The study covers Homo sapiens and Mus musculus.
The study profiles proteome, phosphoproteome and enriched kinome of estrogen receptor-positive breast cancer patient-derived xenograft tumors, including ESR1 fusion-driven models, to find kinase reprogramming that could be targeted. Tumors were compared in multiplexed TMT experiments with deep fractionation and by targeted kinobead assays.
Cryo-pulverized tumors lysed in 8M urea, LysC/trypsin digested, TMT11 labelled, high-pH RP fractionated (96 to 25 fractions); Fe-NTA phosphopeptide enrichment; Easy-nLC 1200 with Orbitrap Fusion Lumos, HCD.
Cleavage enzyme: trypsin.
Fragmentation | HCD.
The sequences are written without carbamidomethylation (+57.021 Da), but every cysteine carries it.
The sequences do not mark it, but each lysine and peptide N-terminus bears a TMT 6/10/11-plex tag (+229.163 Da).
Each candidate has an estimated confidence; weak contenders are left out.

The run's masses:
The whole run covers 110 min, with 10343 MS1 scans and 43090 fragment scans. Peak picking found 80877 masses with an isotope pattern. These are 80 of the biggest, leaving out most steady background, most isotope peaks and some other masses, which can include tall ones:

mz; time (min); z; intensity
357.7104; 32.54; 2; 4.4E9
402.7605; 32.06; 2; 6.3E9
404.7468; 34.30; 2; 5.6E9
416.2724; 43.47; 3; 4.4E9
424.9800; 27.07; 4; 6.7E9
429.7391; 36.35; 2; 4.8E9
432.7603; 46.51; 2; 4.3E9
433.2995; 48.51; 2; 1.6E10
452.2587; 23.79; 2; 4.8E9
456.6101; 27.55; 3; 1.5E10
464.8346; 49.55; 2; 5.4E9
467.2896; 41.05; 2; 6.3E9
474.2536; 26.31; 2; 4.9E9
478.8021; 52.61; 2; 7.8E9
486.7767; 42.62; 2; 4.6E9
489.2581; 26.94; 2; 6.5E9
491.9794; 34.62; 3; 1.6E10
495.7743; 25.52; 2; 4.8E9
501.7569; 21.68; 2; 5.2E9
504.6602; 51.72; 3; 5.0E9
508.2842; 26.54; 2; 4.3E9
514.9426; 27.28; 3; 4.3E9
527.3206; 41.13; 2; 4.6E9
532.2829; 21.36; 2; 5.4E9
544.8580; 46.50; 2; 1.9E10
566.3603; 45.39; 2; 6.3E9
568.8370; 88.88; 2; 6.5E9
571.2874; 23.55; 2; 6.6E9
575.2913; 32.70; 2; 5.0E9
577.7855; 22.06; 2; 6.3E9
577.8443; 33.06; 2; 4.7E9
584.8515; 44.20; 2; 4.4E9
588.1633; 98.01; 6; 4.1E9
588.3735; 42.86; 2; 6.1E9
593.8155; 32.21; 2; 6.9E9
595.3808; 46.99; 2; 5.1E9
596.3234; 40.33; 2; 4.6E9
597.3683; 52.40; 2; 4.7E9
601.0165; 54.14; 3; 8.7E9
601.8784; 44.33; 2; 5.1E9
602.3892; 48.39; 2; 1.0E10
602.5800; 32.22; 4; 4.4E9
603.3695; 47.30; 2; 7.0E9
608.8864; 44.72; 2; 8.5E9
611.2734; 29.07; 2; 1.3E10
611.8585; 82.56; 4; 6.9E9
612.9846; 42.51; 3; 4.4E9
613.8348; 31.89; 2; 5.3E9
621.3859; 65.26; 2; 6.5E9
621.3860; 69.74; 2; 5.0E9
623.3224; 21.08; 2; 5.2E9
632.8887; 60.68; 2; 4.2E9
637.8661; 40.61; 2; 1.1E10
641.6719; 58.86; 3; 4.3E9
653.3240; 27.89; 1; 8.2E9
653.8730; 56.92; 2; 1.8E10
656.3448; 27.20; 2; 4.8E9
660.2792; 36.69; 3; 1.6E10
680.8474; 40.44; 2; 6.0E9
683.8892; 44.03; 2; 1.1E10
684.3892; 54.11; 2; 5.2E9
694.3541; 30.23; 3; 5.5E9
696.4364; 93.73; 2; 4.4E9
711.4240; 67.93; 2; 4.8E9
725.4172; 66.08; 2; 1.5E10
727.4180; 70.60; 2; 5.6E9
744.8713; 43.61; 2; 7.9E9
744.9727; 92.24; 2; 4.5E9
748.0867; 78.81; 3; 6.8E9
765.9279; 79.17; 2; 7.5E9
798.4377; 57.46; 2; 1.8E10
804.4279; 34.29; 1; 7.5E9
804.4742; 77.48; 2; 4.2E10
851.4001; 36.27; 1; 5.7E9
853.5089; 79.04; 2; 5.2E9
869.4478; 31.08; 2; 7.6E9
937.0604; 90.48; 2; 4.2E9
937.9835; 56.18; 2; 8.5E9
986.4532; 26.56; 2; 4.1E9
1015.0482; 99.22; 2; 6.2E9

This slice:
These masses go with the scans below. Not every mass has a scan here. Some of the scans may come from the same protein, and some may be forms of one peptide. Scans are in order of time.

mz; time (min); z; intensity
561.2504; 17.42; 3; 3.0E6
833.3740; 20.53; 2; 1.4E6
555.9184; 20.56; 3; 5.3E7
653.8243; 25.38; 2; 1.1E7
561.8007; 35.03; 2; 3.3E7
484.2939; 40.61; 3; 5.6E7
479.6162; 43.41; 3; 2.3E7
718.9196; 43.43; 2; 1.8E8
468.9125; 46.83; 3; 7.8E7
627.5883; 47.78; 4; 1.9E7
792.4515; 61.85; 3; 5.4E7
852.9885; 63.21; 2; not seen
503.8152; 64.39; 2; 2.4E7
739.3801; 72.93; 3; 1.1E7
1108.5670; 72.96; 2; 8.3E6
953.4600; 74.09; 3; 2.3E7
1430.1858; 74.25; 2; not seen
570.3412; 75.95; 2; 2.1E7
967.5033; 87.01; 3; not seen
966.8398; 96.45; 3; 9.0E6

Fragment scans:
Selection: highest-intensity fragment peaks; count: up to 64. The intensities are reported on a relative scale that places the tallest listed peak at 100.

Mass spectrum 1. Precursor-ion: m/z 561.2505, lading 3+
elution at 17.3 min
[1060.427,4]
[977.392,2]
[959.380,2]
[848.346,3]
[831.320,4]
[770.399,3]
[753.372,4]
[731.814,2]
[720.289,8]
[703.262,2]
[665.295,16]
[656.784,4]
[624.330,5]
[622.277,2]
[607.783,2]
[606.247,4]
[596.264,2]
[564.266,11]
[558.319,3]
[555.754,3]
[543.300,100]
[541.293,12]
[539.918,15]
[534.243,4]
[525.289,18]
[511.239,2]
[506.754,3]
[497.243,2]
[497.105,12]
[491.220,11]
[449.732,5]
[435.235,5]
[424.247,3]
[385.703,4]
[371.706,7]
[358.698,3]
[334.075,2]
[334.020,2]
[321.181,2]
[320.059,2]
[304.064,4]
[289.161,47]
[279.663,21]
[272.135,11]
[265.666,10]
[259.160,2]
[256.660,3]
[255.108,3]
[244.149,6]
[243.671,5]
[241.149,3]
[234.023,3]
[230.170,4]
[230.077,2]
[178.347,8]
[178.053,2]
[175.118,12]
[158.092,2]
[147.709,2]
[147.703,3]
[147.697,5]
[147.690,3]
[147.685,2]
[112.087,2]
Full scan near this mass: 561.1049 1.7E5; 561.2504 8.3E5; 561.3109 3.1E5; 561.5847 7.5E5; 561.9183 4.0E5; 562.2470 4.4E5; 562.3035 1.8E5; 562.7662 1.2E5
Candidate sequences: {"RGDM[Oxidation]EQNDSDNR": "secure, 99%"}
Fragment assignments:
[1060.427,4] (y9-64)
[977.392,2] (y8)
[959.380,2] (y8-18)
[848.346,3] (y7)
[831.320,4] (y7-17)
[770.399,3] (b5-64)
[753.372,4] (n/a)
[731.814,2] (n/a)
[720.289,8] (y6)
[703.262,2] (y6-17)
[665.295,16] (n/a)
[656.784,4] (n/a)
[624.330,5] (n/a)
[622.277,2] (n/a)
[607.783,2] (n/a)
[606.247,4] (y5)
[596.264,2] (b8(2+))
[564.266,11] (n/a)
[558.319,3] (b3)
[555.754,3] (n/a)
[543.300,100] (n/a)
[541.293,12] (b3-17)
[539.918,15] (p-64(3+))
[534.243,4] (n/a)
[525.289,18] (n/a)
[511.239,2] (n/a)
[506.754,3] (n/a)
[497.243,2] (n/a)
[497.105,12] (n/a)
[491.220,11] (y4)
[449.732,5] (n/a)
[435.235,5] (n/a)
[424.247,3] (n/a)
[385.703,4] (n/a)
[371.706,7] (n/a)
[358.698,3] (n/a)
[334.075,2] (n/a)
[334.020,2] (n/a)
[321.181,2] (n/a)
[320.059,2] (n/a)
[304.064,4] (n/a)
[289.161,47] (y2)
[279.663,21] (b3(2+))
[272.135,11] (y2-17)
[265.666,10] (n/a)
[259.160,2] (n/a)
[256.660,3] (n/a)
[255.108,3] (n/a)
[244.149,6] (n/a)
[243.671,5] (n/a)
[241.149,3] (n/a)
[234.023,3] (n/a)
[230.170,4] (intact tag)
[230.077,2] (n/a)
[178.347,8] (n/a)
[178.053,2] (n/a)
[175.118,12] (y1)
[158.092,2] (y1-17)
[147.709,2] (n/a)
[147.703,3] (n/a)
[147.697,5] (n/a)
[147.690,3] (n/a)
[147.685,2] (n/a)
[112.087,2] (R-17 immonium)

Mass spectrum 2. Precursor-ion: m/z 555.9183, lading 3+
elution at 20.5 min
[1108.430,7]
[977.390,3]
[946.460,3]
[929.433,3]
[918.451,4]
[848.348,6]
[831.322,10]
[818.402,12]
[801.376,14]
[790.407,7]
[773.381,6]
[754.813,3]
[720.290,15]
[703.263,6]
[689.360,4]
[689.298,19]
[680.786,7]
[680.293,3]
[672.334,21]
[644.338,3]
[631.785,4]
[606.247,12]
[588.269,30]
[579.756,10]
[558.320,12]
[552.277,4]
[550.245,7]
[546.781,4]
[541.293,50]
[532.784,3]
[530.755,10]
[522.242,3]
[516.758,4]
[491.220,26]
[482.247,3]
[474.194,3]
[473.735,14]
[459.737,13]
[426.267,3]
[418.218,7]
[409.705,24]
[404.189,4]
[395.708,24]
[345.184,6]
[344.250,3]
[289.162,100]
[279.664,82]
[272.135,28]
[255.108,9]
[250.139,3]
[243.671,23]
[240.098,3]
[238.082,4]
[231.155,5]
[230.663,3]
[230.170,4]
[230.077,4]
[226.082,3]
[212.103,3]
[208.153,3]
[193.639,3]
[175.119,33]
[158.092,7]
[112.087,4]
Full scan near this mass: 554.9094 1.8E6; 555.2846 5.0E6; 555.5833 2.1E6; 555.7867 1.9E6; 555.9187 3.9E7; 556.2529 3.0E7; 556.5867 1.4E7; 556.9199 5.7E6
Relative to scan 1, the neutral mass is about 16.00 Da lighter. Recurring here: that scan's b3(2+), y1, y2, y4, y5, y6, y7 and y8. Moved by the same mass, divided by the ion's charge: that scan's b8(2+) to 588.27.
Candidate sequences: {"RGDMEQNDSDNR": "secure, 99%"}
Fragment assignments:
[1108.430,7] (y9)
[977.390,3] (y8)
[946.460,3] (b6)
[929.433,3] (b6-17)
[918.451,4] (n/a)
[848.348,6] (y7)
[831.322,10] (y7-17)
[818.402,12] (b5)
[801.376,14] (b5-17)
[790.407,7] (a5)
[773.381,6] (n/a)
[754.813,3] (n/a)
[720.290,15] (y6)
[703.263,6] (y6-17)
[689.360,4] (b4)
[689.298,19] (b10(2+))
[680.786,7] (b10-17(2+))
[680.293,3] (b10-18(2+))
[672.334,21] (b4-17)
[644.338,3] (n/a)
[631.785,4] (b9(2+))
[606.247,12] (y5)
[588.269,30] (b8(2+))
[579.756,10] (b8-17(2+))
[558.320,12] (b3)
[552.277,4] (n/a)
[550.245,7] (p-17(3+))
[546.781,4] (n/a)
[541.293,50] (b3-17)
[532.784,3] (n/a)
[530.755,10] (b7(2+))
[522.242,3] (b7-17(2+))
[516.758,4] (n/a)
[491.220,26] (y4)
[482.247,3] (n/a)
[474.194,3] (y4-17)
[473.735,14] (b6(2+))
[459.737,13] (n/a)
[426.267,3] (b2-17)
[418.218,7] (n/a)
[409.705,24] (b5(2+))
[404.189,4] (y3)
[395.708,24] (n/a)
[345.184,6] (b4(2+))
[344.250,3] (n/a)
[289.162,100] (y2)
[279.664,82] (b3(2+))
[272.135,28] (y2-17)
[255.108,9] (n/a)
[250.139,3] (n/a)
[243.671,23] (n/a)
[240.098,3] (n/a)
[238.082,4] (n/a)
[231.155,5] (n/a)
[230.663,3] (n/a)
[230.170,4] (intact tag)
[230.077,4] (ND internal)
[226.082,3] (n/a)
[212.103,3] (n/a)
[208.153,3] (n/a)
[193.639,3] (b1(2+))
[175.119,33] (y1)
[158.092,7] (y1-17)
[112.087,4] (R-17 immonium)

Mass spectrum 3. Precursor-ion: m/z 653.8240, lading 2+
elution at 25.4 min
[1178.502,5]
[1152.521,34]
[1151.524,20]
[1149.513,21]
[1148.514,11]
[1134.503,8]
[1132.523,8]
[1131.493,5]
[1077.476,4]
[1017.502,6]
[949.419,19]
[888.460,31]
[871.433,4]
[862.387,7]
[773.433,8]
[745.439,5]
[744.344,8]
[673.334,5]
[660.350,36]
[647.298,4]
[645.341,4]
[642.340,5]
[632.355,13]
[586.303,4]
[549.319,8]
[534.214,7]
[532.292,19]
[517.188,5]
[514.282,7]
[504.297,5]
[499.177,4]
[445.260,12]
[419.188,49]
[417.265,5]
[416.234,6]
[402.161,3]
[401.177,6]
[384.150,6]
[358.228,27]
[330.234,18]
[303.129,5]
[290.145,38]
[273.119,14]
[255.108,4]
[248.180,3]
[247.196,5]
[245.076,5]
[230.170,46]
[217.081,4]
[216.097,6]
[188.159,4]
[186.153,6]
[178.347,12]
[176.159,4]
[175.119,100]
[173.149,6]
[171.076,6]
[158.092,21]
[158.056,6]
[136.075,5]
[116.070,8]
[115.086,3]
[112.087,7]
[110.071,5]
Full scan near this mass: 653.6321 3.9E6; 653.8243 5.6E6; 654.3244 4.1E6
Candidate sequences: {"QSSQLDEDR": "secure, 99%"}
Fragment assignments:
[1178.502,5] (n/a)
[1152.521,34] (n/a)
[1151.524,20] (n/a)
[1149.513,21] (n/a)
[1148.514,11] (n/a)
[1134.503,8] (n/a)
[1132.523,8] (b8)
[1131.493,5] (n/a)
[1077.476,4] (n/a)
[1017.502,6] (b7)
[949.419,19] (y8)
[888.460,31] (b6)
[871.433,4] (b6-17)
[862.387,7] (y7)
[773.433,8] (b5)
[745.439,5] (a5)
[744.344,8] (n/a)
[673.334,5] (n/a)
[660.350,36] (b4)
[647.298,4] (y5)
[645.341,4] (n/a)
[642.340,5] (b4-18)
[632.355,13] (a4)
[586.303,4] (n/a)
[549.319,8] (n/a)
[534.214,7] (y4)
[532.292,19] (b3)
[517.188,5] (y4-17)
[514.282,7] (b3-18)
[504.297,5] (a3)
[499.177,4] (n/a)
[445.260,12] (b2)
[419.188,49] (y3)
[417.265,5] (a2)
[416.234,6] (n/a)
[402.161,3] (y3-17)
[401.177,6] (y3-18)
[384.150,6] (n/a)
[358.228,27] (b1)
[330.234,18] (a1)
[303.129,5] (SSQ internal)
[290.145,38] (y2)
[273.119,14] (y2-17)
[255.108,4] (n/a)
[248.180,3] (n/a)
[247.196,5] (n/a)
[245.076,5] (DE internal)
[230.170,46] (intact tag)
[217.081,4] (DE-28 internal)
[216.097,6] (SQ internal)
[188.159,4] (n/a)
[186.153,6] (n/a)
[178.347,12] (n/a)
[176.159,4] (n/a)
[175.119,100] (y1)
[173.149,6] (n/a)
[171.076,6] (n/a)
[158.092,21] (y1-17)
[158.056,6] (n/a)
[136.075,5] (n/a)
[116.070,8] (n/a)
[115.086,3] (n/a)
[112.087,7] (R-17 immonium)
[110.071,5] (n/a)

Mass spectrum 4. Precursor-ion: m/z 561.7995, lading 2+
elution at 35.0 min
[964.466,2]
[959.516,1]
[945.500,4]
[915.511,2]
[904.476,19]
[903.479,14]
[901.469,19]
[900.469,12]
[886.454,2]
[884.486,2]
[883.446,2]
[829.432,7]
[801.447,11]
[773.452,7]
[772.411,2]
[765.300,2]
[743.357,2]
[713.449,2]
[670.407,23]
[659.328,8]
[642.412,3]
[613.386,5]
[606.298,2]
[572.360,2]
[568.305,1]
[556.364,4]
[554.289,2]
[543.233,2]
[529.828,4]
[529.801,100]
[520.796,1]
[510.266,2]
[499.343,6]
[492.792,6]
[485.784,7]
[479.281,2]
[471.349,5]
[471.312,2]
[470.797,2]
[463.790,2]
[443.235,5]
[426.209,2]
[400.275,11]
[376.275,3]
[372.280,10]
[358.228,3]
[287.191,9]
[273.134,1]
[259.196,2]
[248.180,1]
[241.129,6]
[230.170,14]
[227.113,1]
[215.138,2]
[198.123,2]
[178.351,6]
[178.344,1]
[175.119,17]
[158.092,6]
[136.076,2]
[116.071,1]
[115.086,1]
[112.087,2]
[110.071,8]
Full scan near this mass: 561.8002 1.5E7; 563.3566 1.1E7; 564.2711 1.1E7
Candidate sequences: {"GIVGGGMM[Oxidation]R": "probable, 95%", "GIVGGGM[Oxidation]MR": "outside chance, 5%"}
Same sequence; the site is what is uncertain.
Fragment assignments (best match):
[964.466,2] (n/a)
[959.516,1] (n/a)
[945.500,4] (n/a)
[915.511,2] (n/a)
[904.476,19] (n/a)
[903.479,14] (n/a)
[901.469,19] (n/a)
[900.469,12] (n/a)
[886.454,2] (n/a)
[884.486,2] (b8-64)
[883.446,2] (n/a)
[829.432,7] (n/a)
[801.447,11] (b7)
[773.452,7] (a7)
[772.411,2] (y8-64)
[765.300,2] (n/a)
[743.357,2] (n/a)
[713.449,2] (n/a)
[670.407,23] (b6)
[659.328,8] (y7-64)
[642.412,3] (a6)
[613.386,5] (b5)
[606.298,2] (n/a)
[572.360,2] (n/a)
[568.305,1] (n/a)
[556.364,4] (b4)
[554.289,2] (n/a)
[543.233,2] (n/a)
[529.828,4] (n/a)
[529.801,100] (p-64(2+))
[520.796,1] (n/a)
[510.266,2] (n/a)
[499.343,6] (b3)
[492.792,6] (n/a)
[485.784,7] (n/a)
[479.281,2] (n/a)
[471.349,5] (a3)
[471.312,2] (n/a)
[470.797,2] (n/a)
[463.790,2] (n/a)
[443.235,5] (n/a)
[426.209,2] (n/a)
[400.275,11] (b2)
[376.275,3] (n/a)
[372.280,10] (a2)
[358.228,3] (n/a)
[287.191,9] (b1)
[273.134,1] (n/a)
[259.196,2] (a1)
[248.180,1] (n/a)
[241.129,6] (n/a)
[230.170,14] (intact tag)
[227.113,1] (n/a)
[215.138,2] (n/a)
[198.123,2] (n/a)
[178.351,6] (n/a)
[178.344,1] (n/a)
[175.119,17] (y1)
[158.092,6] (y1-17)
[136.076,2] (n/a)
[116.071,1] (n/a)
[115.086,1] (n/a)
[112.087,2] (R-17 immonium)
[110.071,8] (n/a)

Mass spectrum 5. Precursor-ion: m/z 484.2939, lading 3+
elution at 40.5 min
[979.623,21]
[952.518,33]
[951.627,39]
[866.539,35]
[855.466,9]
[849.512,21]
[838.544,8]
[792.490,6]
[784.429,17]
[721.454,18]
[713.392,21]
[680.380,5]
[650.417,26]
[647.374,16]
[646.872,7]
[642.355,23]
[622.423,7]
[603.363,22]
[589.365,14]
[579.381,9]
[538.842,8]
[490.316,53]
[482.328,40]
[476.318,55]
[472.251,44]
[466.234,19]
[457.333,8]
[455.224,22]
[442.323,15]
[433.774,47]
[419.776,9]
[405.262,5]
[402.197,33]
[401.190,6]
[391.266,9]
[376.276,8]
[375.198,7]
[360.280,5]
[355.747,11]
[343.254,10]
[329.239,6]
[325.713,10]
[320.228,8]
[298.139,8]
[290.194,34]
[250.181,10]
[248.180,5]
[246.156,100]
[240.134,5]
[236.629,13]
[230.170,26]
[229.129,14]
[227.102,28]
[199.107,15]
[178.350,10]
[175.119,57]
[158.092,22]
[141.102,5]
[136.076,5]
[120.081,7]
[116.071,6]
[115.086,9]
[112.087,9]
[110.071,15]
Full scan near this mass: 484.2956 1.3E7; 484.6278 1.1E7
Candidate sequences: {"LRPAAAGLPEAR": "secure, 99%"}
Fragment assignments:
[979.623,21] (b8)
[952.518,33] (y10)
[951.627,39] (a8)
[866.539,35] (b7)
[855.466,9] (y9)
[849.512,21] (b7-17)
[838.544,8] (a7)
[792.490,6] (b6-17)
[784.429,17] (y8)
[721.454,18] (b5-17)
[713.392,21] (y7)
[680.380,5] (n/a)
[650.417,26] (b4-17)
[647.374,16] (n/a)
[646.872,7] (n/a)
[642.355,23] (y6)
[622.423,7] (n/a)
[603.363,22] (b10(2+))
[589.365,14] (n/a)
[579.381,9] (b3-17)
[538.842,8] (b9(2+))
[490.316,53] (b8(2+))
[482.328,40] (b2-17)
[476.318,55] (n/a)
[472.251,44] (y4)
[466.234,19] (n/a)
[457.333,8] (n/a)
[455.224,22] (y4-17)
[442.323,15] (n/a)
[433.774,47] (b7(2+))
[419.776,9] (n/a)
[405.262,5] (b6(2+))
[402.197,33] (n/a)
[401.190,6] (n/a)
[391.266,9] (n/a)
[376.276,8] (n/a)
[375.198,7] (y3)
[360.280,5] (n/a)
[355.747,11] (n/a)
[343.254,10] (b1)
[329.239,6] (n/a)
[325.713,10] (b4-17(2+))
[320.228,8] (n/a)
[298.139,8] (PEA internal)
[290.194,34] (b3-17(2+))
[250.181,10] (b2(2+))
[248.180,5] (n/a)
[246.156,100] (y2)
[240.134,5] (PAA internal)
[236.629,13] (y4(2+))
[230.170,26] (intact tag)
[229.129,14] (y2-17)
[227.102,28] (PE internal)
[199.107,15] (PE-28 internal)
[178.350,10] (n/a)
[175.119,57] (y1)
[158.092,22] (y1-17)
[141.102,5] (n/a)
[136.076,5] (n/a)
[120.081,7] (n/a)
[116.071,6] (n/a)
[115.086,9] (n/a)
[112.087,9] (R-17 immonium)
[110.071,15] (n/a)

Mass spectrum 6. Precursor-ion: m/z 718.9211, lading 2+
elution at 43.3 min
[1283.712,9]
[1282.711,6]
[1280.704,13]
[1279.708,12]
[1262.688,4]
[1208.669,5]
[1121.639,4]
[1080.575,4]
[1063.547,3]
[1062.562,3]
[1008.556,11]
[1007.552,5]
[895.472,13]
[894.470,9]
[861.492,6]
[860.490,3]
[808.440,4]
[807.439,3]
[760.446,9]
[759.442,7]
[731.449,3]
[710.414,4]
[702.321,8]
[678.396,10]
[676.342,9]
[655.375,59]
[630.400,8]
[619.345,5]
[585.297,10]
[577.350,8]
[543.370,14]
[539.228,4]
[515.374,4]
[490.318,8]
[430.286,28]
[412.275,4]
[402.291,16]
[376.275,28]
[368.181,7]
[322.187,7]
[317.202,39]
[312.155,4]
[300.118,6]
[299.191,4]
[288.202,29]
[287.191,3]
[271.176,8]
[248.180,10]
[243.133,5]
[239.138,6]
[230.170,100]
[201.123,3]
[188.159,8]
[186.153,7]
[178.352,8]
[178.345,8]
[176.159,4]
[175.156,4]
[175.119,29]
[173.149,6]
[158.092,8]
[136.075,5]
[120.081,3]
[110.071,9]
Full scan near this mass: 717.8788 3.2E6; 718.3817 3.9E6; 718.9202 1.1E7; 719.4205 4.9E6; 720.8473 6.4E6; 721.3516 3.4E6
Candidate sequences: {"SIISETSNK": "secure, 99%"}
Fragment assignments:
[1283.712,9] (n/a)
[1282.711,6] (n/a)
[1280.704,13] (n/a)
[1279.708,12] (n/a)
[1262.688,4] (n/a)
[1208.669,5] (n/a)
[1121.639,4] (n/a)
[1080.575,4] (n/a)
[1063.547,3] (n/a)
[1062.562,3] (n/a)
[1008.556,11] (n/a)
[1007.552,5] (y7)
[895.472,13] (n/a)
[894.470,9] (y6)
[861.492,6] (n/a)
[860.490,3] (b6)
[808.440,4] (n/a)
[807.439,3] (y5)
[760.446,9] (n/a)
[759.442,7] (b5)
[731.449,3] (a5)
[710.414,4] (n/a)
[702.321,8] (n/a)
[678.396,10] (y4)
[676.342,9] (n/a)
[655.375,59] (n/a)
[630.400,8] (b4)
[619.345,5] (n/a)
[585.297,10] (n/a)
[577.350,8] (y3)
[543.370,14] (b3)
[539.228,4] (n/a)
[515.374,4] (a3)
[490.318,8] (y2)
[430.286,28] (b2)
[412.275,4] (b2-18)
[402.291,16] (a2)
[376.275,28] (y1)
[368.181,7] (n/a)
[322.187,7] (n/a)
[317.202,39] (b1)
[312.155,4] (n/a)
[300.118,6] (n/a)
[299.191,4] (n/a)
[288.202,29] (n/a)
[287.191,3] (n/a)
[271.176,8] (n/a)
[248.180,10] (n/a)
[243.133,5] (n/a)
[239.138,6] (n/a)
[230.170,100] (intact tag)
[201.123,3] (n/a)
[188.159,8] (n/a)
[186.153,7] (n/a)
[178.352,8] (n/a)
[178.345,8] (n/a)
[176.159,4] (n/a)
[175.156,4] (n/a)
[175.119,29] (n/a)
[173.149,6] (n/a)
[158.092,8] (n/a)
[136.075,5] (n/a)
[120.081,3] (n/a)
[110.071,9] (n/a)

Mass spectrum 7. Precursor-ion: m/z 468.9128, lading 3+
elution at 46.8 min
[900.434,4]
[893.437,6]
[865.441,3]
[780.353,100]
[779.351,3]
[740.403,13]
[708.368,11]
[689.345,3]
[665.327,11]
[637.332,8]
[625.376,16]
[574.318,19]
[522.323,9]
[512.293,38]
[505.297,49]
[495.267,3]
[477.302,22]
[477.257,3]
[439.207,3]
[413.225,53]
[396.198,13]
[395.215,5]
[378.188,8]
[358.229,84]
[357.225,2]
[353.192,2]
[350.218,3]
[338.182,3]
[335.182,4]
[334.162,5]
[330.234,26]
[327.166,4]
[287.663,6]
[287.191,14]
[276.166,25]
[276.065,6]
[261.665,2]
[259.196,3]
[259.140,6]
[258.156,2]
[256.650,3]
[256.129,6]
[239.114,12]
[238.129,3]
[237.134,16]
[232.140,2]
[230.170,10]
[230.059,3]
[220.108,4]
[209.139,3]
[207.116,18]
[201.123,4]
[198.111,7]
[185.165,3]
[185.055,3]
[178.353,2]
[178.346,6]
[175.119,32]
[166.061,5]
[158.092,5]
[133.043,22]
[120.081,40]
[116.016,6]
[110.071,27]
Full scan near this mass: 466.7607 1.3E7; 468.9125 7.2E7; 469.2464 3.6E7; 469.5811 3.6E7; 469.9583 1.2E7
Candidate sequences: {"GAFCDLVHTR": "secure, 99%"}
Fragment assignments:
[900.434,4] (y7)
[893.437,6] (b6)
[865.441,3] (a6)
[780.353,100] (b5)
[779.351,3] (n/a)
[740.403,13] (y6)
[708.368,11] (n/a)
[689.345,3] (n/a)
[665.327,11] (b4)
[637.332,8] (a4)
[625.376,16] (y5)
[574.318,19] (n/a)
[522.323,9] (n/a)
[512.293,38] (y4)
[505.297,49] (b3)
[495.267,3] (y4-17)
[477.302,22] (a3)
[477.257,3] (n/a)
[439.207,3] (n/a)
[413.225,53] (y3)
[396.198,13] (y3-17)
[395.215,5] (y3-18)
[378.188,8] (n/a)
[358.229,84] (b2)
[357.225,2] (n/a)
[353.192,2] (n/a)
[350.218,3] (LVH internal)
[338.182,3] (VHT internal)
[335.182,4] (n/a)
[334.162,5] (n/a)
[330.234,26] (a2)
[327.166,4] (n/a)
[287.663,6] (n/a)
[287.191,14] (b1)
[276.166,25] (y2)
[276.065,6] (CD internal)
[261.665,2] (n/a)
[259.196,3] (a1)
[259.140,6] (y2-17)
[258.156,2] (y2-18)
[256.650,3] (y4(2+))
[256.129,6] (n/a)
[239.114,12] (HT internal)
[238.129,3] (n/a)
[237.134,16] (VH internal)
[232.140,2] (n/a)
[230.170,10] (intact tag)
[230.059,3] (n/a)
[220.108,4] (n/a)
[209.139,3] (VH-28 internal)
[207.116,18] (y3(2+))
[201.123,4] (n/a)
[198.111,7] (y3-18(2+))
[185.165,3] (n/a)
[185.055,3] (n/a)
[178.353,2] (n/a)
[178.346,6] (n/a)
[175.119,32] (y1)
[166.061,5] (n/a)
[158.092,5] (y1-17)
[133.043,22] (C(cam) immonium)
[120.081,40] (F immonium)
[116.016,6] (n/a)
[110.071,27] (H immonium)

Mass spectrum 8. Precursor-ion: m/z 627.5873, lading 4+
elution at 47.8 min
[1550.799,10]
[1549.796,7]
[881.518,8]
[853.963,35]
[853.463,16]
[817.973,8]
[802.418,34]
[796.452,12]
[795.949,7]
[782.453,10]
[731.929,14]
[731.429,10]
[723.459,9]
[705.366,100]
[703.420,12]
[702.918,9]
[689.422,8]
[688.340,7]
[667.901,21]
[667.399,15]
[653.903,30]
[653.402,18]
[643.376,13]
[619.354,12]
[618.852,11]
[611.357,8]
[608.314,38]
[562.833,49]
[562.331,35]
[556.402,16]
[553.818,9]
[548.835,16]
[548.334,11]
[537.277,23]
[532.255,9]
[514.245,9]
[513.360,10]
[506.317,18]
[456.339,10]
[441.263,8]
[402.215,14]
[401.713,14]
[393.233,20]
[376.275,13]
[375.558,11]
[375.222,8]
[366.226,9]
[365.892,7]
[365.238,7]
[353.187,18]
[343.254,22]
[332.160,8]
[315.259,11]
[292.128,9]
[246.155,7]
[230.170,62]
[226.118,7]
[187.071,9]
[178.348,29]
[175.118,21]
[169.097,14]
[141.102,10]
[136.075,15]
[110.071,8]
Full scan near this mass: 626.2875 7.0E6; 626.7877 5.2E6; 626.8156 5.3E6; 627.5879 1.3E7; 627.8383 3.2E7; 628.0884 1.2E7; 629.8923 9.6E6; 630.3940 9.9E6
Candidate sequences: {"YLHVRPQPLAGEDPPAYQAR": "secure, 99%"}
Fragment assignments:
[1550.799,10] (n/a)
[1549.796,7] (n/a)
[881.518,8] (b5-17)
[853.963,35] (n/a)
[853.463,16] (b13(2+))
[817.973,8] (n/a)
[802.418,34] (y7)
[796.452,12] (b12(2+)+i)
[795.949,7] (b12(2+))
[782.453,10] (n/a)
[731.929,14] (b11(2+)+i)
[731.429,10] (b11(2+))
[723.459,9] (n/a)
[705.366,100] (y6)
[703.420,12] (b10(2+)+i)
[702.918,9] (b10(2+))
[689.422,8] (n/a)
[688.340,7] (y6-17)
[667.901,21] (b9(2+)+i)
[667.399,15] (b9(2+))
[653.903,30] (n/a)
[653.402,18] (n/a)
[643.376,13] (b3)
[619.354,12] (n/a)
[618.852,11] (n/a)
[611.357,8] (n/a)
[608.314,38] (y5)
[562.833,49] (n/a)
[562.331,35] (b7(2+))
[556.402,16] (n/a)
[553.818,9] (b7-17(2+))
[548.835,16] (n/a)
[548.334,11] (n/a)
[537.277,23] (y4)
[532.255,9] (n/a)
[514.245,9] (n/a)
[513.360,10] (n/a)
[506.317,18] (b2)
[456.339,10] (n/a)
[441.263,8] (b5-17(2+))
[402.215,14] (y7(2+)+i)
[401.713,14] (y7(2+))
[393.233,20] (b1)
[376.275,13] (n/a)
[375.558,11] (b7(3+)+i)
[375.222,8] (b7(3+))
[366.226,9] (n/a)
[365.892,7] (n/a)
[365.238,7] (a1)
[353.187,18] (y6(2+))
[343.254,22] (n/a)
[332.160,8] (PAY internal)
[315.259,11] (n/a)
[292.128,9] (YQ internal)
[246.155,7] (y2)
[230.170,62] (intact tag)
[226.118,7] (PQ internal)
[187.071,9] (GE internal)
[178.348,29] (n/a)
[175.118,21] (y1)
[169.097,14] (PA internal)
[141.102,10] (PA-28 internal)
[136.075,15] (Y immonium)
[110.071,8] (H immonium)

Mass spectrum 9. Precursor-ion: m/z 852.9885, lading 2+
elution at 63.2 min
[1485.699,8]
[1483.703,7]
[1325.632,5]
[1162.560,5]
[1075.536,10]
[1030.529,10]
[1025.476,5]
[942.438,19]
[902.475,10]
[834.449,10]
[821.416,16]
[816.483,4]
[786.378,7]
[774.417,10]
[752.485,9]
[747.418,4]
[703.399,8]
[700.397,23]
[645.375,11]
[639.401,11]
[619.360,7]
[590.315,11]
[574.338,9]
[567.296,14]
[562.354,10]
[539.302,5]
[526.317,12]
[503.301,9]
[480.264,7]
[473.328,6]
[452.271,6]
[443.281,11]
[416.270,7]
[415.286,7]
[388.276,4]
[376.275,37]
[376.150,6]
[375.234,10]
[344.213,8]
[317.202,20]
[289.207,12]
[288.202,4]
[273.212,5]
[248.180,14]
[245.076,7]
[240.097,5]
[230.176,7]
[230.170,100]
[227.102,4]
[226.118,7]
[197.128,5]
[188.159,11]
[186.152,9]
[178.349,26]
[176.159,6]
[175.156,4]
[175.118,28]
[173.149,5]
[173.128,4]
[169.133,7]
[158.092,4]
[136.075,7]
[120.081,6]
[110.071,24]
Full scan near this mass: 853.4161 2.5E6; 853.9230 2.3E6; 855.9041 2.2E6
Candidate sequences: {"SVSAAEQQLWK": "secure, 99%"}
Fragment assignments:
[1485.699,8] (n/a)
[1483.703,7] (n/a)
[1325.632,5] (n/a)
[1162.560,5] (n/a)
[1075.536,10] (n/a)
[1030.529,10] (b8)
[1025.476,5] (n/a)
[942.438,19] (n/a)
[902.475,10] (b7)
[834.449,10] (n/a)
[821.416,16] (n/a)
[816.483,4] (n/a)
[786.378,7] (n/a)
[774.417,10] (b6)
[752.485,9] (n/a)
[747.418,4] (n/a)
[703.399,8] (n/a)
[700.397,23] (n/a)
[645.375,11] (b5)
[639.401,11] (n/a)
[619.360,7] (n/a)
[590.315,11] (n/a)
[574.338,9] (b4)
[567.296,14] (n/a)
[562.354,10] (y2)
[539.302,5] (n/a)
[526.317,12] (n/a)
[503.301,9] (b3)
[480.264,7] (n/a)
[473.328,6] (n/a)
[452.271,6] (n/a)
[443.281,11] (n/a)
[416.270,7] (b2)
[415.286,7] (n/a)
[388.276,4] (a2)
[376.275,37] (y1)
[376.150,6] (n/a)
[375.234,10] (n/a)
[344.213,8] (n/a)
[317.202,20] (b1)
[289.207,12] (a1)
[288.202,4] (n/a)
[273.212,5] (n/a)
[248.180,14] (n/a)
[245.076,7] (n/a)
[240.097,5] (n/a)
[230.176,7] (n/a)
[230.170,100] (intact tag)
[227.102,4] (n/a)
[226.118,7] (n/a)
[197.128,5] (n/a)
[188.159,11] (n/a)
[186.152,9] (n/a)
[178.349,26] (n/a)
[176.159,6] (n/a)
[175.156,4] (n/a)
[175.118,28] (n/a)
[173.149,5] (n/a)
[173.128,4] (n/a)
[169.133,7] (n/a)
[158.092,4] (n/a)
[136.075,7] (n/a)
[120.081,6] (n/a)
[110.071,24] (n/a)

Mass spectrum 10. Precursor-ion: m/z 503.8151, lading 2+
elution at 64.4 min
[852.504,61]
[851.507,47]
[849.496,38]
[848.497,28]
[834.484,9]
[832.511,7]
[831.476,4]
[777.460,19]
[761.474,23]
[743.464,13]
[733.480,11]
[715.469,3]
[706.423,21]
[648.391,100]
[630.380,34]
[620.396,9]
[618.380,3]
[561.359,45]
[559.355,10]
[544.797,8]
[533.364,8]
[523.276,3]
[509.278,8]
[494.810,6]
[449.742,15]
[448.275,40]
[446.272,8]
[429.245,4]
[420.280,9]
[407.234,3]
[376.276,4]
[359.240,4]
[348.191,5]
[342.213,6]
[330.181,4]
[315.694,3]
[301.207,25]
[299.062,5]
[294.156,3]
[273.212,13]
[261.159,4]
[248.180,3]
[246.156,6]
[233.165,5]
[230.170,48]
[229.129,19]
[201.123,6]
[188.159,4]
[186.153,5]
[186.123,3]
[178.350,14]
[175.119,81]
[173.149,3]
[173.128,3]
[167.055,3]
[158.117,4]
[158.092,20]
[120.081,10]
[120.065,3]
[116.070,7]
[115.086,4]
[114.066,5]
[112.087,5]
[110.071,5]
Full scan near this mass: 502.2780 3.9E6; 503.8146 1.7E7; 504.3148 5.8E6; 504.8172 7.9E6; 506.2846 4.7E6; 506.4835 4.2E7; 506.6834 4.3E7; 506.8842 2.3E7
Candidate sequences: {"AFLSLAR": "secure, 99%"}
Fragment assignments:
[852.504,61] (n/a)
[851.507,47] (n/a)
[849.496,38] (n/a)
[848.497,28] (n/a)
[834.484,9] (n/a)
[832.511,7] (b6)
[831.476,4] (n/a)
[777.460,19] (n/a)
[761.474,23] (b5)
[743.464,13] (b5-18)
[733.480,11] (a5)
[715.469,3] (n/a)
[706.423,21] (y6)
[648.391,100] (b4)
[630.380,34] (b4-18)
[620.396,9] (a4)
[618.380,3] (n/a)
[561.359,45] (b3)
[559.355,10] (y5)
[544.797,8] (n/a)
[533.364,8] (a3)
[523.276,3] (n/a)
[509.278,8] (n/a)
[494.810,6] (p-18(2+))
[449.742,15] (n/a)
[448.275,40] (b2)
[446.272,8] (y4)
[429.245,4] (y4-17)
[420.280,9] (a2)
[407.234,3] (n/a)
[376.276,4] (n/a)
[359.240,4] (y3)
[348.191,5] (FLS internal)
[342.213,6] (y3-17)
[330.181,4] (FLS-18 internal)
[315.694,3] (n/a)
[301.207,25] (b1)
[299.062,5] (n/a)
[294.156,3] (n/a)
[273.212,13] (a1)
[261.159,4] (FL internal)
[248.180,3] (n/a)
[246.156,6] (y2)
[233.165,5] (FL-28 internal)
[230.170,48] (intact tag)
[229.129,19] (y2-17)
[201.123,6] (LS internal)
[188.159,4] (n/a)
[186.153,5] (n/a)
[186.123,3] (n/a)
[178.350,14] (n/a)
[175.119,81] (y1)
[173.149,3] (n/a)
[173.128,3] (LS-28 internal)
[167.055,3] (n/a)
[158.117,4] (n/a)
[158.092,20] (y1-17)
[120.081,10] (F immonium)
[120.065,3] (n/a)
[116.070,7] (n/a)
[115.086,4] (n/a)
[114.066,5] (n/a)
[112.087,5] (R-17 immonium)
[110.071,5] (n/a)

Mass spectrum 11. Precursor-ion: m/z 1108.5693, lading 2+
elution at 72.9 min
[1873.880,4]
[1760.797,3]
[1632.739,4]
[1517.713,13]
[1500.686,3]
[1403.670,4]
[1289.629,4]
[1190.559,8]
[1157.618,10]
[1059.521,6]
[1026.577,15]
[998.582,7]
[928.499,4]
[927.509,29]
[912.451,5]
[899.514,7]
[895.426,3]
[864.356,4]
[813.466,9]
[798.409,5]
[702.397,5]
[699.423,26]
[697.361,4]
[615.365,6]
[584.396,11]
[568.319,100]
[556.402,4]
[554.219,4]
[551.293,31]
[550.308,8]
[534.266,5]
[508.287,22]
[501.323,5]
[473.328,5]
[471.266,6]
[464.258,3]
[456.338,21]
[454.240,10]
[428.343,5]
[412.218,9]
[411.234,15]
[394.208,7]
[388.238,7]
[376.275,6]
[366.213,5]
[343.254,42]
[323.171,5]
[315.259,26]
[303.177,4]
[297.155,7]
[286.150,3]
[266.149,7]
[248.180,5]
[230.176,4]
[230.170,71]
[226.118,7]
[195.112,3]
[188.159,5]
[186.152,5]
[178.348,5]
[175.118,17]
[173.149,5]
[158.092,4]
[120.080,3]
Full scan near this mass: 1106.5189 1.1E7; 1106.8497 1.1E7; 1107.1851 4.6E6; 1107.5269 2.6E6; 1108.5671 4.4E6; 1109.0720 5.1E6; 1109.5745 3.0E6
Candidate sequences: {"LLQDNNVMFNTEPPAGAR": "secure, 99%"}
Fragment assignments:
[1873.880,4] (y17)
[1760.797,3] (y16)
[1632.739,4] (y15)
[1517.713,13] (y14)
[1500.686,3] (y14-17)
[1403.670,4] (y13)
[1289.629,4] (y12)
[1190.559,8] (y11)
[1157.618,10] (b8)
[1059.521,6] (y10)
[1026.577,15] (b7)
[998.582,7] (a7)
[928.499,4] (n/a)
[927.509,29] (b6)
[912.451,5] (y9)
[899.514,7] (a6)
[895.426,3] (y9-17)
[864.356,4] (n/a)
[813.466,9] (b5)
[798.409,5] (y8)
[702.397,5] (n/a)
[699.423,26] (b4)
[697.361,4] (y7)
[615.365,6] (n/a)
[584.396,11] (b3)
[568.319,100] (y6)
[556.402,4] (a3)
[554.219,4] (n/a)
[551.293,31] (y6-17)
[550.308,8] (n/a)
[534.266,5] (n/a)
[508.287,22] (n/a)
[501.323,5] (n/a)
[473.328,5] (n/a)
[471.266,6] (y5)
[464.258,3] (n/a)
[456.338,21] (b2)
[454.240,10] (y5-17)
[428.343,5] (a2)
[412.218,9] (n/a)
[411.234,15] (n/a)
[394.208,7] (PPAGA internal)
[388.238,7] (n/a)
[376.275,6] (n/a)
[366.213,5] (n/a)
[343.254,42] (b1)
[323.171,5] (PPAG internal)
[315.259,26] (a1)
[303.177,4] (y3)
[297.155,7] (PAGA internal)
[286.150,3] (y3-17)
[266.149,7] (PPA internal)
[248.180,5] (n/a)
[230.176,4] (n/a)
[230.170,71] (intact tag)
[226.118,7] (PAG internal)
[195.112,3] (PP internal)
[188.159,5] (n/a)
[186.152,5] (n/a)
[178.348,5] (n/a)
[175.118,17] (y1)
[173.149,5] (n/a)
[158.092,4] (y1-17)
[120.080,3] (F immonium)

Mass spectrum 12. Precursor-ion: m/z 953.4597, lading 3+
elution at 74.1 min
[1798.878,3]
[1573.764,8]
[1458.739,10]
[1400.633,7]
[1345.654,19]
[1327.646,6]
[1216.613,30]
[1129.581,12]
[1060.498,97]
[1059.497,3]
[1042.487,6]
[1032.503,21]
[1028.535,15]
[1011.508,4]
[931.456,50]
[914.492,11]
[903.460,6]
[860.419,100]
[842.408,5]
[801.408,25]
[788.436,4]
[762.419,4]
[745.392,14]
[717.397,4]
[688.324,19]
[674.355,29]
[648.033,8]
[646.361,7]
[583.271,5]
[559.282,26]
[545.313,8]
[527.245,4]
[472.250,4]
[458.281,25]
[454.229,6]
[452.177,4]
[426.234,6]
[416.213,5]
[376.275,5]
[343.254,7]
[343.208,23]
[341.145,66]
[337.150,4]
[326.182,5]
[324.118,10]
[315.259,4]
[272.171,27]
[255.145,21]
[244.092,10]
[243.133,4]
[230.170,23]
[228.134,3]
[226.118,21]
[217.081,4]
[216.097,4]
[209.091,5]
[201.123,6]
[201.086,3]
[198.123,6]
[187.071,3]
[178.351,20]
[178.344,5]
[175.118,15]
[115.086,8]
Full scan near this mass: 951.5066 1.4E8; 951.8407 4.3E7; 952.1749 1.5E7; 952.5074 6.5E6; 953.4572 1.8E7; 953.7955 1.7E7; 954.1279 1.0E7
Candidate sequences: {"LDSEADAEPQDLESTNLLESEAPR": "secure, 99%"}
Fragment assignments:
[1798.878,3] (y16)
[1573.764,8] (y14)
[1458.739,10] (y13)
[1400.633,7] (b11)
[1345.654,19] (y12)
[1327.646,6] (y12-18)
[1216.613,30] (y11)
[1129.581,12] (y10)
[1060.498,97] (b8)
[1059.497,3] (n/a)
[1042.487,6] (b8-18)
[1032.503,21] (a8)
[1028.535,15] (y9)
[1011.508,4] (y9-17)
[931.456,50] (b7)
[914.492,11] (y8)
[903.460,6] (a7)
[860.419,100] (b6)
[842.408,5] (b6-18)
[801.408,25] (y7)
[788.436,4] (n/a)
[762.419,4] (n/a)
[745.392,14] (b5)
[717.397,4] (a5)
[688.324,19] (y6)
[674.355,29] (b4)
[648.033,8] (n/a)
[646.361,7] (a4)
[583.271,5] (PQDLE internal)
[559.282,26] (y5)
[545.313,8] (b3)
[527.245,4] (n/a)
[472.250,4] (y4)
[458.281,25] (b2)
[454.229,6] (PQDL internal)
[452.177,4] (n/a)
[426.234,6] (n/a)
[416.213,5] (STNL internal)
[376.275,5] (n/a)
[343.254,7] (b1)
[343.208,23] (y3)
[341.145,66] (PQD internal)
[337.150,4] (n/a)
[326.182,5] (y3-17)
[324.118,10] (n/a)
[315.259,4] (a1)
[272.171,27] (y2)
[255.145,21] (y2-17)
[244.092,10] (QD internal)
[243.133,4] (LE internal)
[230.170,23] (intact tag)
[228.134,3] (NL internal)
[226.118,21] (PQ internal)
[217.081,4] (SE internal)
[216.097,4] (TN internal)
[209.091,5] (n/a)
[201.123,6] (n/a)
[201.086,3] (EA internal)
[198.123,6] (PQ-28 internal)
[187.071,3] (AD internal)
[178.351,20] (n/a)
[178.344,5] (n/a)
[175.118,15] (y1)
[115.086,8] (n/a)

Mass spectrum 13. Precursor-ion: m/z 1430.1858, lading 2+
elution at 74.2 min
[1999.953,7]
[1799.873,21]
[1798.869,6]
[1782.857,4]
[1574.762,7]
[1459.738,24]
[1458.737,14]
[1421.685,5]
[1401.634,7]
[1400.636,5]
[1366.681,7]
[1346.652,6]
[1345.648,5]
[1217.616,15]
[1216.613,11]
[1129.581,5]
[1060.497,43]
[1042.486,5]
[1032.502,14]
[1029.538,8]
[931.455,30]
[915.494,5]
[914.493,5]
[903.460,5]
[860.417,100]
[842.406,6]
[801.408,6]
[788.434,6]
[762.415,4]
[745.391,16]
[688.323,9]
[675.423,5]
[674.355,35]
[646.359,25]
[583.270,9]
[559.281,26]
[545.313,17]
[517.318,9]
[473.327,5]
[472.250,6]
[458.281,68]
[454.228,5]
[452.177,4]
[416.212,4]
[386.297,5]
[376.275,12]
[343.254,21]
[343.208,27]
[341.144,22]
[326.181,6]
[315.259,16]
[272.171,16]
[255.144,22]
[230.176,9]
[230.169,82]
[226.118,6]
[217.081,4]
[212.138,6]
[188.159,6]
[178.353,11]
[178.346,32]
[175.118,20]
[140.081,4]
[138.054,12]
Candidate sequences: {"LDSEADAEPQDLESTNLLESEAPR isolated at M+1": "probable, 85%", "LDSEADAEPQ[Deamidated]DLESTNLLESEAPR": "outside chance, 10%"}
Deamidation and a 13C precursor both add about 1 Da.
Fragment assignments (best match):
[1999.953,7] (n/a)
[1799.873,21] (y16+i)
[1798.869,6] (y16)
[1782.857,4] (n/a)
[1574.762,7] (n/a)
[1459.738,24] (y13+i)
[1458.737,14] (y13)
[1421.685,5] (n/a)
[1401.634,7] (b11+i)
[1400.636,5] (b11)
[1366.681,7] (n/a)
[1346.652,6] (y12+i)
[1345.648,5] (y12)
[1217.616,15] (y11+i)
[1216.613,11] (y11)
[1129.581,5] (y10)
[1060.497,43] (b8)
[1042.486,5] (b8-18)
[1032.502,14] (a8)
[1029.538,8] (n/a)
[931.455,30] (b7)
[915.494,5] (y8+i)
[914.493,5] (y8)
[903.460,5] (a7)
[860.417,100] (b6)
[842.406,6] (b6-18)
[801.408,6] (y7)
[788.434,6] (n/a)
[762.415,4] (n/a)
[745.391,16] (b5)
[688.323,9] (y6)
[675.423,5] (n/a)
[674.355,35] (b4)
[646.359,25] (a4)
[583.270,9] (PQDLE internal)
[559.281,26] (y5)
[545.313,17] (b3)
[517.318,9] (a3)
[473.327,5] (n/a)
[472.250,6] (y4)
[458.281,68] (b2)
[454.228,5] (PQDL internal)
[452.177,4] (n/a)
[416.212,4] (STNL internal)
[386.297,5] (n/a)
[376.275,12] (n/a)
[343.254,21] (b1)
[343.208,27] (y3)
[341.144,22] (PQD internal)
[326.181,6] (y3-17)
[315.259,16] (a1)
[272.171,16] (y2)
[255.144,22] (y2-17)
[230.176,9] (n/a)
[230.169,82] (intact tag)
[226.118,6] (PQ internal)
[217.081,4] (SE internal)
[212.138,6] (n/a)
[188.159,6] (n/a)
[178.353,11] (n/a)
[178.346,32] (n/a)
[175.118,20] (y1)
[140.081,4] (n/a)
[138.054,12] (n/a)

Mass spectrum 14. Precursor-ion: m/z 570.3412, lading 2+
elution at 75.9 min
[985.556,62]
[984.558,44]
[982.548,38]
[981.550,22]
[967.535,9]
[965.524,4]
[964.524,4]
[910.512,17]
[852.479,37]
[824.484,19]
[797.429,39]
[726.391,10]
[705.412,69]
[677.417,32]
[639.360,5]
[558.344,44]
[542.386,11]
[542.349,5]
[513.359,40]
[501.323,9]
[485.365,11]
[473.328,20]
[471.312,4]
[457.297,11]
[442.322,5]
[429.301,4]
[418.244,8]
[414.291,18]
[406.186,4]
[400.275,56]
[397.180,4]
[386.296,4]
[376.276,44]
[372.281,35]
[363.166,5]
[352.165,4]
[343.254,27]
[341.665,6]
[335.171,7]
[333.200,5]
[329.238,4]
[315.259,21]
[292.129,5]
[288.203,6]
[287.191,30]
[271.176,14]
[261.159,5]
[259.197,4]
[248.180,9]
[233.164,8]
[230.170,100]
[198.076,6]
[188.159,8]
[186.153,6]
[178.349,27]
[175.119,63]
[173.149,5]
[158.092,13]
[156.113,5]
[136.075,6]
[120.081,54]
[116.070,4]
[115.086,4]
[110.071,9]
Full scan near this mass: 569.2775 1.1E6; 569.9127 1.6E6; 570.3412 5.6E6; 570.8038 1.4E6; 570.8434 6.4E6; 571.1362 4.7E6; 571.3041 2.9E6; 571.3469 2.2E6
Candidate sequences: {"IASGFFLR": "secure, 99%"}
Fragment assignments:
[985.556,62] (n/a)
[984.558,44] (n/a)
[982.548,38] (n/a)
[981.550,22] (n/a)
[967.535,9] (n/a)
[965.524,4] (n/a)
[964.524,4] (n/a)
[910.512,17] (n/a)
[852.479,37] (b6)
[824.484,19] (a6)
[797.429,39] (y7)
[726.391,10] (y6)
[705.412,69] (b5)
[677.417,32] (a5)
[639.360,5] (y5)
[558.344,44] (b4)
[542.386,11] (n/a)
[542.349,5] (n/a)
[513.359,40] (n/a)
[501.323,9] (b3)
[485.365,11] (n/a)
[473.328,20] (a3)
[471.312,4] (n/a)
[457.297,11] (n/a)
[442.322,5] (n/a)
[429.301,4] (n/a)
[418.244,8] (y3-17)
[414.291,18] (b2)
[406.186,4] (n/a)
[400.275,56] (n/a)
[397.180,4] (n/a)
[386.296,4] (a2)
[376.276,44] (n/a)
[372.281,35] (n/a)
[363.166,5] (ASGF internal)
[352.165,4] (GFF internal)
[343.254,27] (b1)
[341.665,6] (n/a)
[335.171,7] (n/a)
[333.200,5] (n/a)
[329.238,4] (n/a)
[315.259,21] (a1)
[292.129,5] (SGF internal)
[288.203,6] (y2)
[287.191,30] (n/a)
[271.176,14] (y2-17)
[261.159,5] (n/a)
[259.197,4] (n/a)
[248.180,9] (n/a)
[233.164,8] (n/a)
[230.170,100] (intact tag)
[198.076,6] (n/a)
[188.159,8] (n/a)
[186.153,6] (n/a)
[178.349,27] (n/a)
[175.119,63] (y1)
[173.149,5] (n/a)
[158.092,13] (y1-17)
[156.113,5] (n/a)
[136.075,6] (n/a)
[120.081,54] (F immonium)
[116.070,4] (n/a)
[115.086,4] (n/a)
[110.071,9] (n/a)

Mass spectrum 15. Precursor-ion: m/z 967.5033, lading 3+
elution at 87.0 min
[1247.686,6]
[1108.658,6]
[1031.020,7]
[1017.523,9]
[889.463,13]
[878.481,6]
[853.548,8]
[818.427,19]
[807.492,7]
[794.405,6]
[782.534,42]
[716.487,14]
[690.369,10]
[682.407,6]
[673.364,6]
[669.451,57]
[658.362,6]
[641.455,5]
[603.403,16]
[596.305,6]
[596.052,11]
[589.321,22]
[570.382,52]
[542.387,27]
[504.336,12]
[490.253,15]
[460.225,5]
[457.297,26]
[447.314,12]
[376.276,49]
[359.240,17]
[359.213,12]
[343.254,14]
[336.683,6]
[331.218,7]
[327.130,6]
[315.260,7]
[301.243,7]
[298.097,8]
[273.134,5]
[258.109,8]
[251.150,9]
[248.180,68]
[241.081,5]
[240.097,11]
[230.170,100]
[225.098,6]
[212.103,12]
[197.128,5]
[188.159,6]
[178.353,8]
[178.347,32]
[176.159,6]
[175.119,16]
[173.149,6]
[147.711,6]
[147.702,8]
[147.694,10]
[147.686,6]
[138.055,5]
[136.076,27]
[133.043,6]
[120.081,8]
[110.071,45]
Candidate sequences: {"EMVTQAQQEITVQQLM[Oxidation]AHLDAIR isolated at M+2": "favoured, 75%", "other": "outside chance, 25%"}
Fragment assignments:
[1247.686,6] (y11-64)
[1108.658,6] (n/a)
[1031.020,7] (n/a)
[1017.523,9] (b7)
[889.463,13] (b6)
[878.481,6] (y8-64)
[853.548,8] (n/a)
[818.427,19] (b5)
[807.492,7] (n/a)
[794.405,6] (n/a)
[782.534,42] (n/a)
[716.487,14] (n/a)
[690.369,10] (b4)
[682.407,6] (n/a)
[673.364,6] (n/a)
[669.451,57] (n/a)
[658.362,6] (n/a)
[641.455,5] (n/a)
[603.403,16] (n/a)
[596.305,6] (n/a)
[596.052,11] (n/a)
[589.321,22] (b3)
[570.382,52] (n/a)
[542.387,27] (n/a)
[504.336,12] (n/a)
[490.253,15] (b2)
[460.225,5] (n/a)
[457.297,26] (n/a)
[447.314,12] (n/a)
[376.276,49] (n/a)
[359.240,17] (y3)
[359.213,12] (b1)
[343.254,14] (n/a)
[336.683,6] (n/a)
[331.218,7] (a1)
[327.130,6] (n/a)
[315.260,7] (n/a)
[301.243,7] (n/a)
[298.097,8] (n/a)
[273.134,5] (n/a)
[258.109,8] (n/a)
[251.150,9] (n/a)
[248.180,68] (n/a)
[241.081,5] (n/a)
[240.097,11] (n/a)
[230.170,100] (intact tag)
[225.098,6] (n/a)
[212.103,12] (n/a)
[197.128,5] (n/a)
[188.159,6] (n/a)
[178.353,8] (n/a)
[178.347,32] (n/a)
[176.159,6] (n/a)
[175.119,16] (y1)
[173.149,6] (n/a)
[147.711,6] (n/a)
[147.702,8] (n/a)
[147.694,10] (n/a)
[147.686,6] (n/a)
[138.055,5] (n/a)
[136.076,27] (n/a)
[133.043,6] (n/a)
[120.081,8] (n/a)
[110.071,45] (H immonium)

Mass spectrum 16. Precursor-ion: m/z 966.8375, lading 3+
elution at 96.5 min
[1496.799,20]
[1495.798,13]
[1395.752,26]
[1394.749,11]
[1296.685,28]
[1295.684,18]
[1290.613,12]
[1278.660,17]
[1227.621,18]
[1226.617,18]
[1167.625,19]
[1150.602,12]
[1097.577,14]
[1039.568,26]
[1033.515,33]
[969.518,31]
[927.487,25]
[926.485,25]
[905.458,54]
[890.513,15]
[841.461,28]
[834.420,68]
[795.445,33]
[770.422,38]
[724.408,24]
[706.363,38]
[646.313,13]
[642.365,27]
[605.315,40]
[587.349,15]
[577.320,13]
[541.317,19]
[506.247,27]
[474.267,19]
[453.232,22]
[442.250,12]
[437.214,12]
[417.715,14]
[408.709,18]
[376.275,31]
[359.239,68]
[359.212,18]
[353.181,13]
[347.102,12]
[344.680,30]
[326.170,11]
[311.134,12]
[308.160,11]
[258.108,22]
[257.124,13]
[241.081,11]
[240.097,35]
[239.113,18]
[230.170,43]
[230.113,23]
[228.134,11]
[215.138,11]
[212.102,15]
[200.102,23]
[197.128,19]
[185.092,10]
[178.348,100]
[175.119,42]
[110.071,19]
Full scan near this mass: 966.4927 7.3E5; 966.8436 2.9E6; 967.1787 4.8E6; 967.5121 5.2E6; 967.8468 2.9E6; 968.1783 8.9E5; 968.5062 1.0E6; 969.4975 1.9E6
Candidate sequences: {"EM[Oxidation]VTQAQQEITVQQLMAHLDAIR": "secure, 99%"}
Fragment assignments:
[1496.799,20] (y13+i)
[1495.798,13] (y13)
[1395.752,26] (n/a)
[1394.749,11] (y12)
[1296.685,28] (y11+i)
[1295.684,18] (y11)
[1290.613,12] (b9)
[1278.660,17] (y11-17)
[1227.621,18] (b9-64+i)
[1226.617,18] (b9-64)
[1167.625,19] (y10)
[1150.602,12] (y10-17)
[1097.577,14] (b8-64)
[1039.568,26] (y9)
[1033.515,33] (b7)
[969.518,31] (b7-64)
[927.487,25] (y8+i)
[926.485,25] (y8)
[905.458,54] (b6)
[890.513,15] (n/a)
[841.461,28] (b6-64)
[834.420,68] (b5)
[795.445,33] (y7)
[770.422,38] (b5-64)
[724.408,24] (y6)
[706.363,38] (b4)
[646.313,13] (n/a)
[642.365,27] (b4-64)
[605.315,40] (b3)
[587.349,15] (y5)
[577.320,13] (a3)
[541.317,19] (b3-64)
[506.247,27] (b2)
[474.267,19] (y4)
[453.232,22] (n/a)
[442.250,12] (b2-64)
[437.214,12] (AHLD internal)
[417.715,14] (n/a)
[408.709,18] (n/a)
[376.275,31] (n/a)
[359.239,68] (y3)
[359.212,18] (b1)
[353.181,13] (n/a)
[347.102,12] (n/a)
[344.680,30] (n/a)
[326.170,11] (n/a)
[311.134,12] (n/a)
[308.160,11] (n/a)
[258.108,22] (QE internal)
[257.124,13] (QQ internal)
[241.081,11] (n/a)
[240.097,35] (QE-18 internal)
[239.113,18] (n/a)
[230.170,43] (intact tag)
[230.113,23] (TQ internal)
[228.134,11] (VQ internal)
[215.138,11] (IT internal)
[212.102,15] (TQ-18 internal)
[200.102,23] (QA internal)
[197.128,19] (IT-18 internal)
[185.092,10] (n/a)
[178.348,100] (n/a)
[175.119,42] (y1)
[110.071,19] (H immonium)

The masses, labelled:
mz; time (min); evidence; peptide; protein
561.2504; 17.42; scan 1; RGDM[Oxidation]EQNDSDNR; G3BP2
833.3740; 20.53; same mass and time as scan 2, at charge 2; RGDMEQNDSDNR; G3BP2
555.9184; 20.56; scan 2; RGDMEQNDSDNR; G3BP2
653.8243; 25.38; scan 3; QSSQLDEDR; ATM
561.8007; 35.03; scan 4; GIVGGGMM[Oxidation]R (site uncertain); G3BP2
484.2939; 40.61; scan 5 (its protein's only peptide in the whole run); LRPAAAGLPEAR; ABCB10 (rests on one peptide)
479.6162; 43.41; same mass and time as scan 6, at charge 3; SIISETSNK; CCDC90B
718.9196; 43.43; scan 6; SIISETSNK; CCDC90B
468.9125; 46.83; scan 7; GAFCDLVHTR; GRN
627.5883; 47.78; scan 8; YLHVRPQPLAGEDPPAYQAR; RNF31
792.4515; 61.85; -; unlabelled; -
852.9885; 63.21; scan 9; SVSAAEQQLWK; EDRF1
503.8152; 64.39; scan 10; AFLSLAR; ATM
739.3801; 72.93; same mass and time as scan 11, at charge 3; LLQDNNVMFNTEPPAGAR; RNF31
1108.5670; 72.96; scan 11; LLQDNNVMFNTEPPAGAR; RNF31
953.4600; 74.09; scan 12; LDSEADAEPQDLESTNLLESEAPR; TRIM47
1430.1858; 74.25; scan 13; LDSEADAEPQDLESTNLLESEAPR isolated at M+1; TRIM47
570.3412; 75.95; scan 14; IASGFFLR; ATM
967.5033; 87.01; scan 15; EMVTQAQQEITVQQLM[Oxidation]AHLDAIR isolated at M+2 (uncertain); CCDC90B, if the peptide is right
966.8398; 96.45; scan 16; EM[Oxidation]VTQAQQEITVQQLMAHLDAIR; CCDC90B

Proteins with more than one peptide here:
- Scans 1, 2 and 4: 2 peptides of Ras GTPase-activating protein-binding protein 2 (G3BP2, Q9UN86, Homo sapiens). These scans cover residues 311-322 and 439-447 of its 482 residues.
- Scans 3, 10 and 14: 3 peptides of Serine-protein kinase ATM (ATM, Q13315, Homo sapiens). These scans cover residues 798-805, 2386-2392 and 2590-2598 of its 3056 residues.
- Scans 6 and 16: 2 peptides of Coiled-coil domain-containing protein 90B, mitochondrial (CCDC90B, Q9GZT6, Homo sapiens). These scans cover residues 101-123 and 204-212 of its 254 residues. Scan 15 may belong here too.
- Scans 8 and 11: 2 peptides of E3 ubiquitin-protein ligase RNF31 (RNF31, Q96EP0, Homo sapiens). These scans cover residues 945-962 and 1033-1052 of its 1072 residues.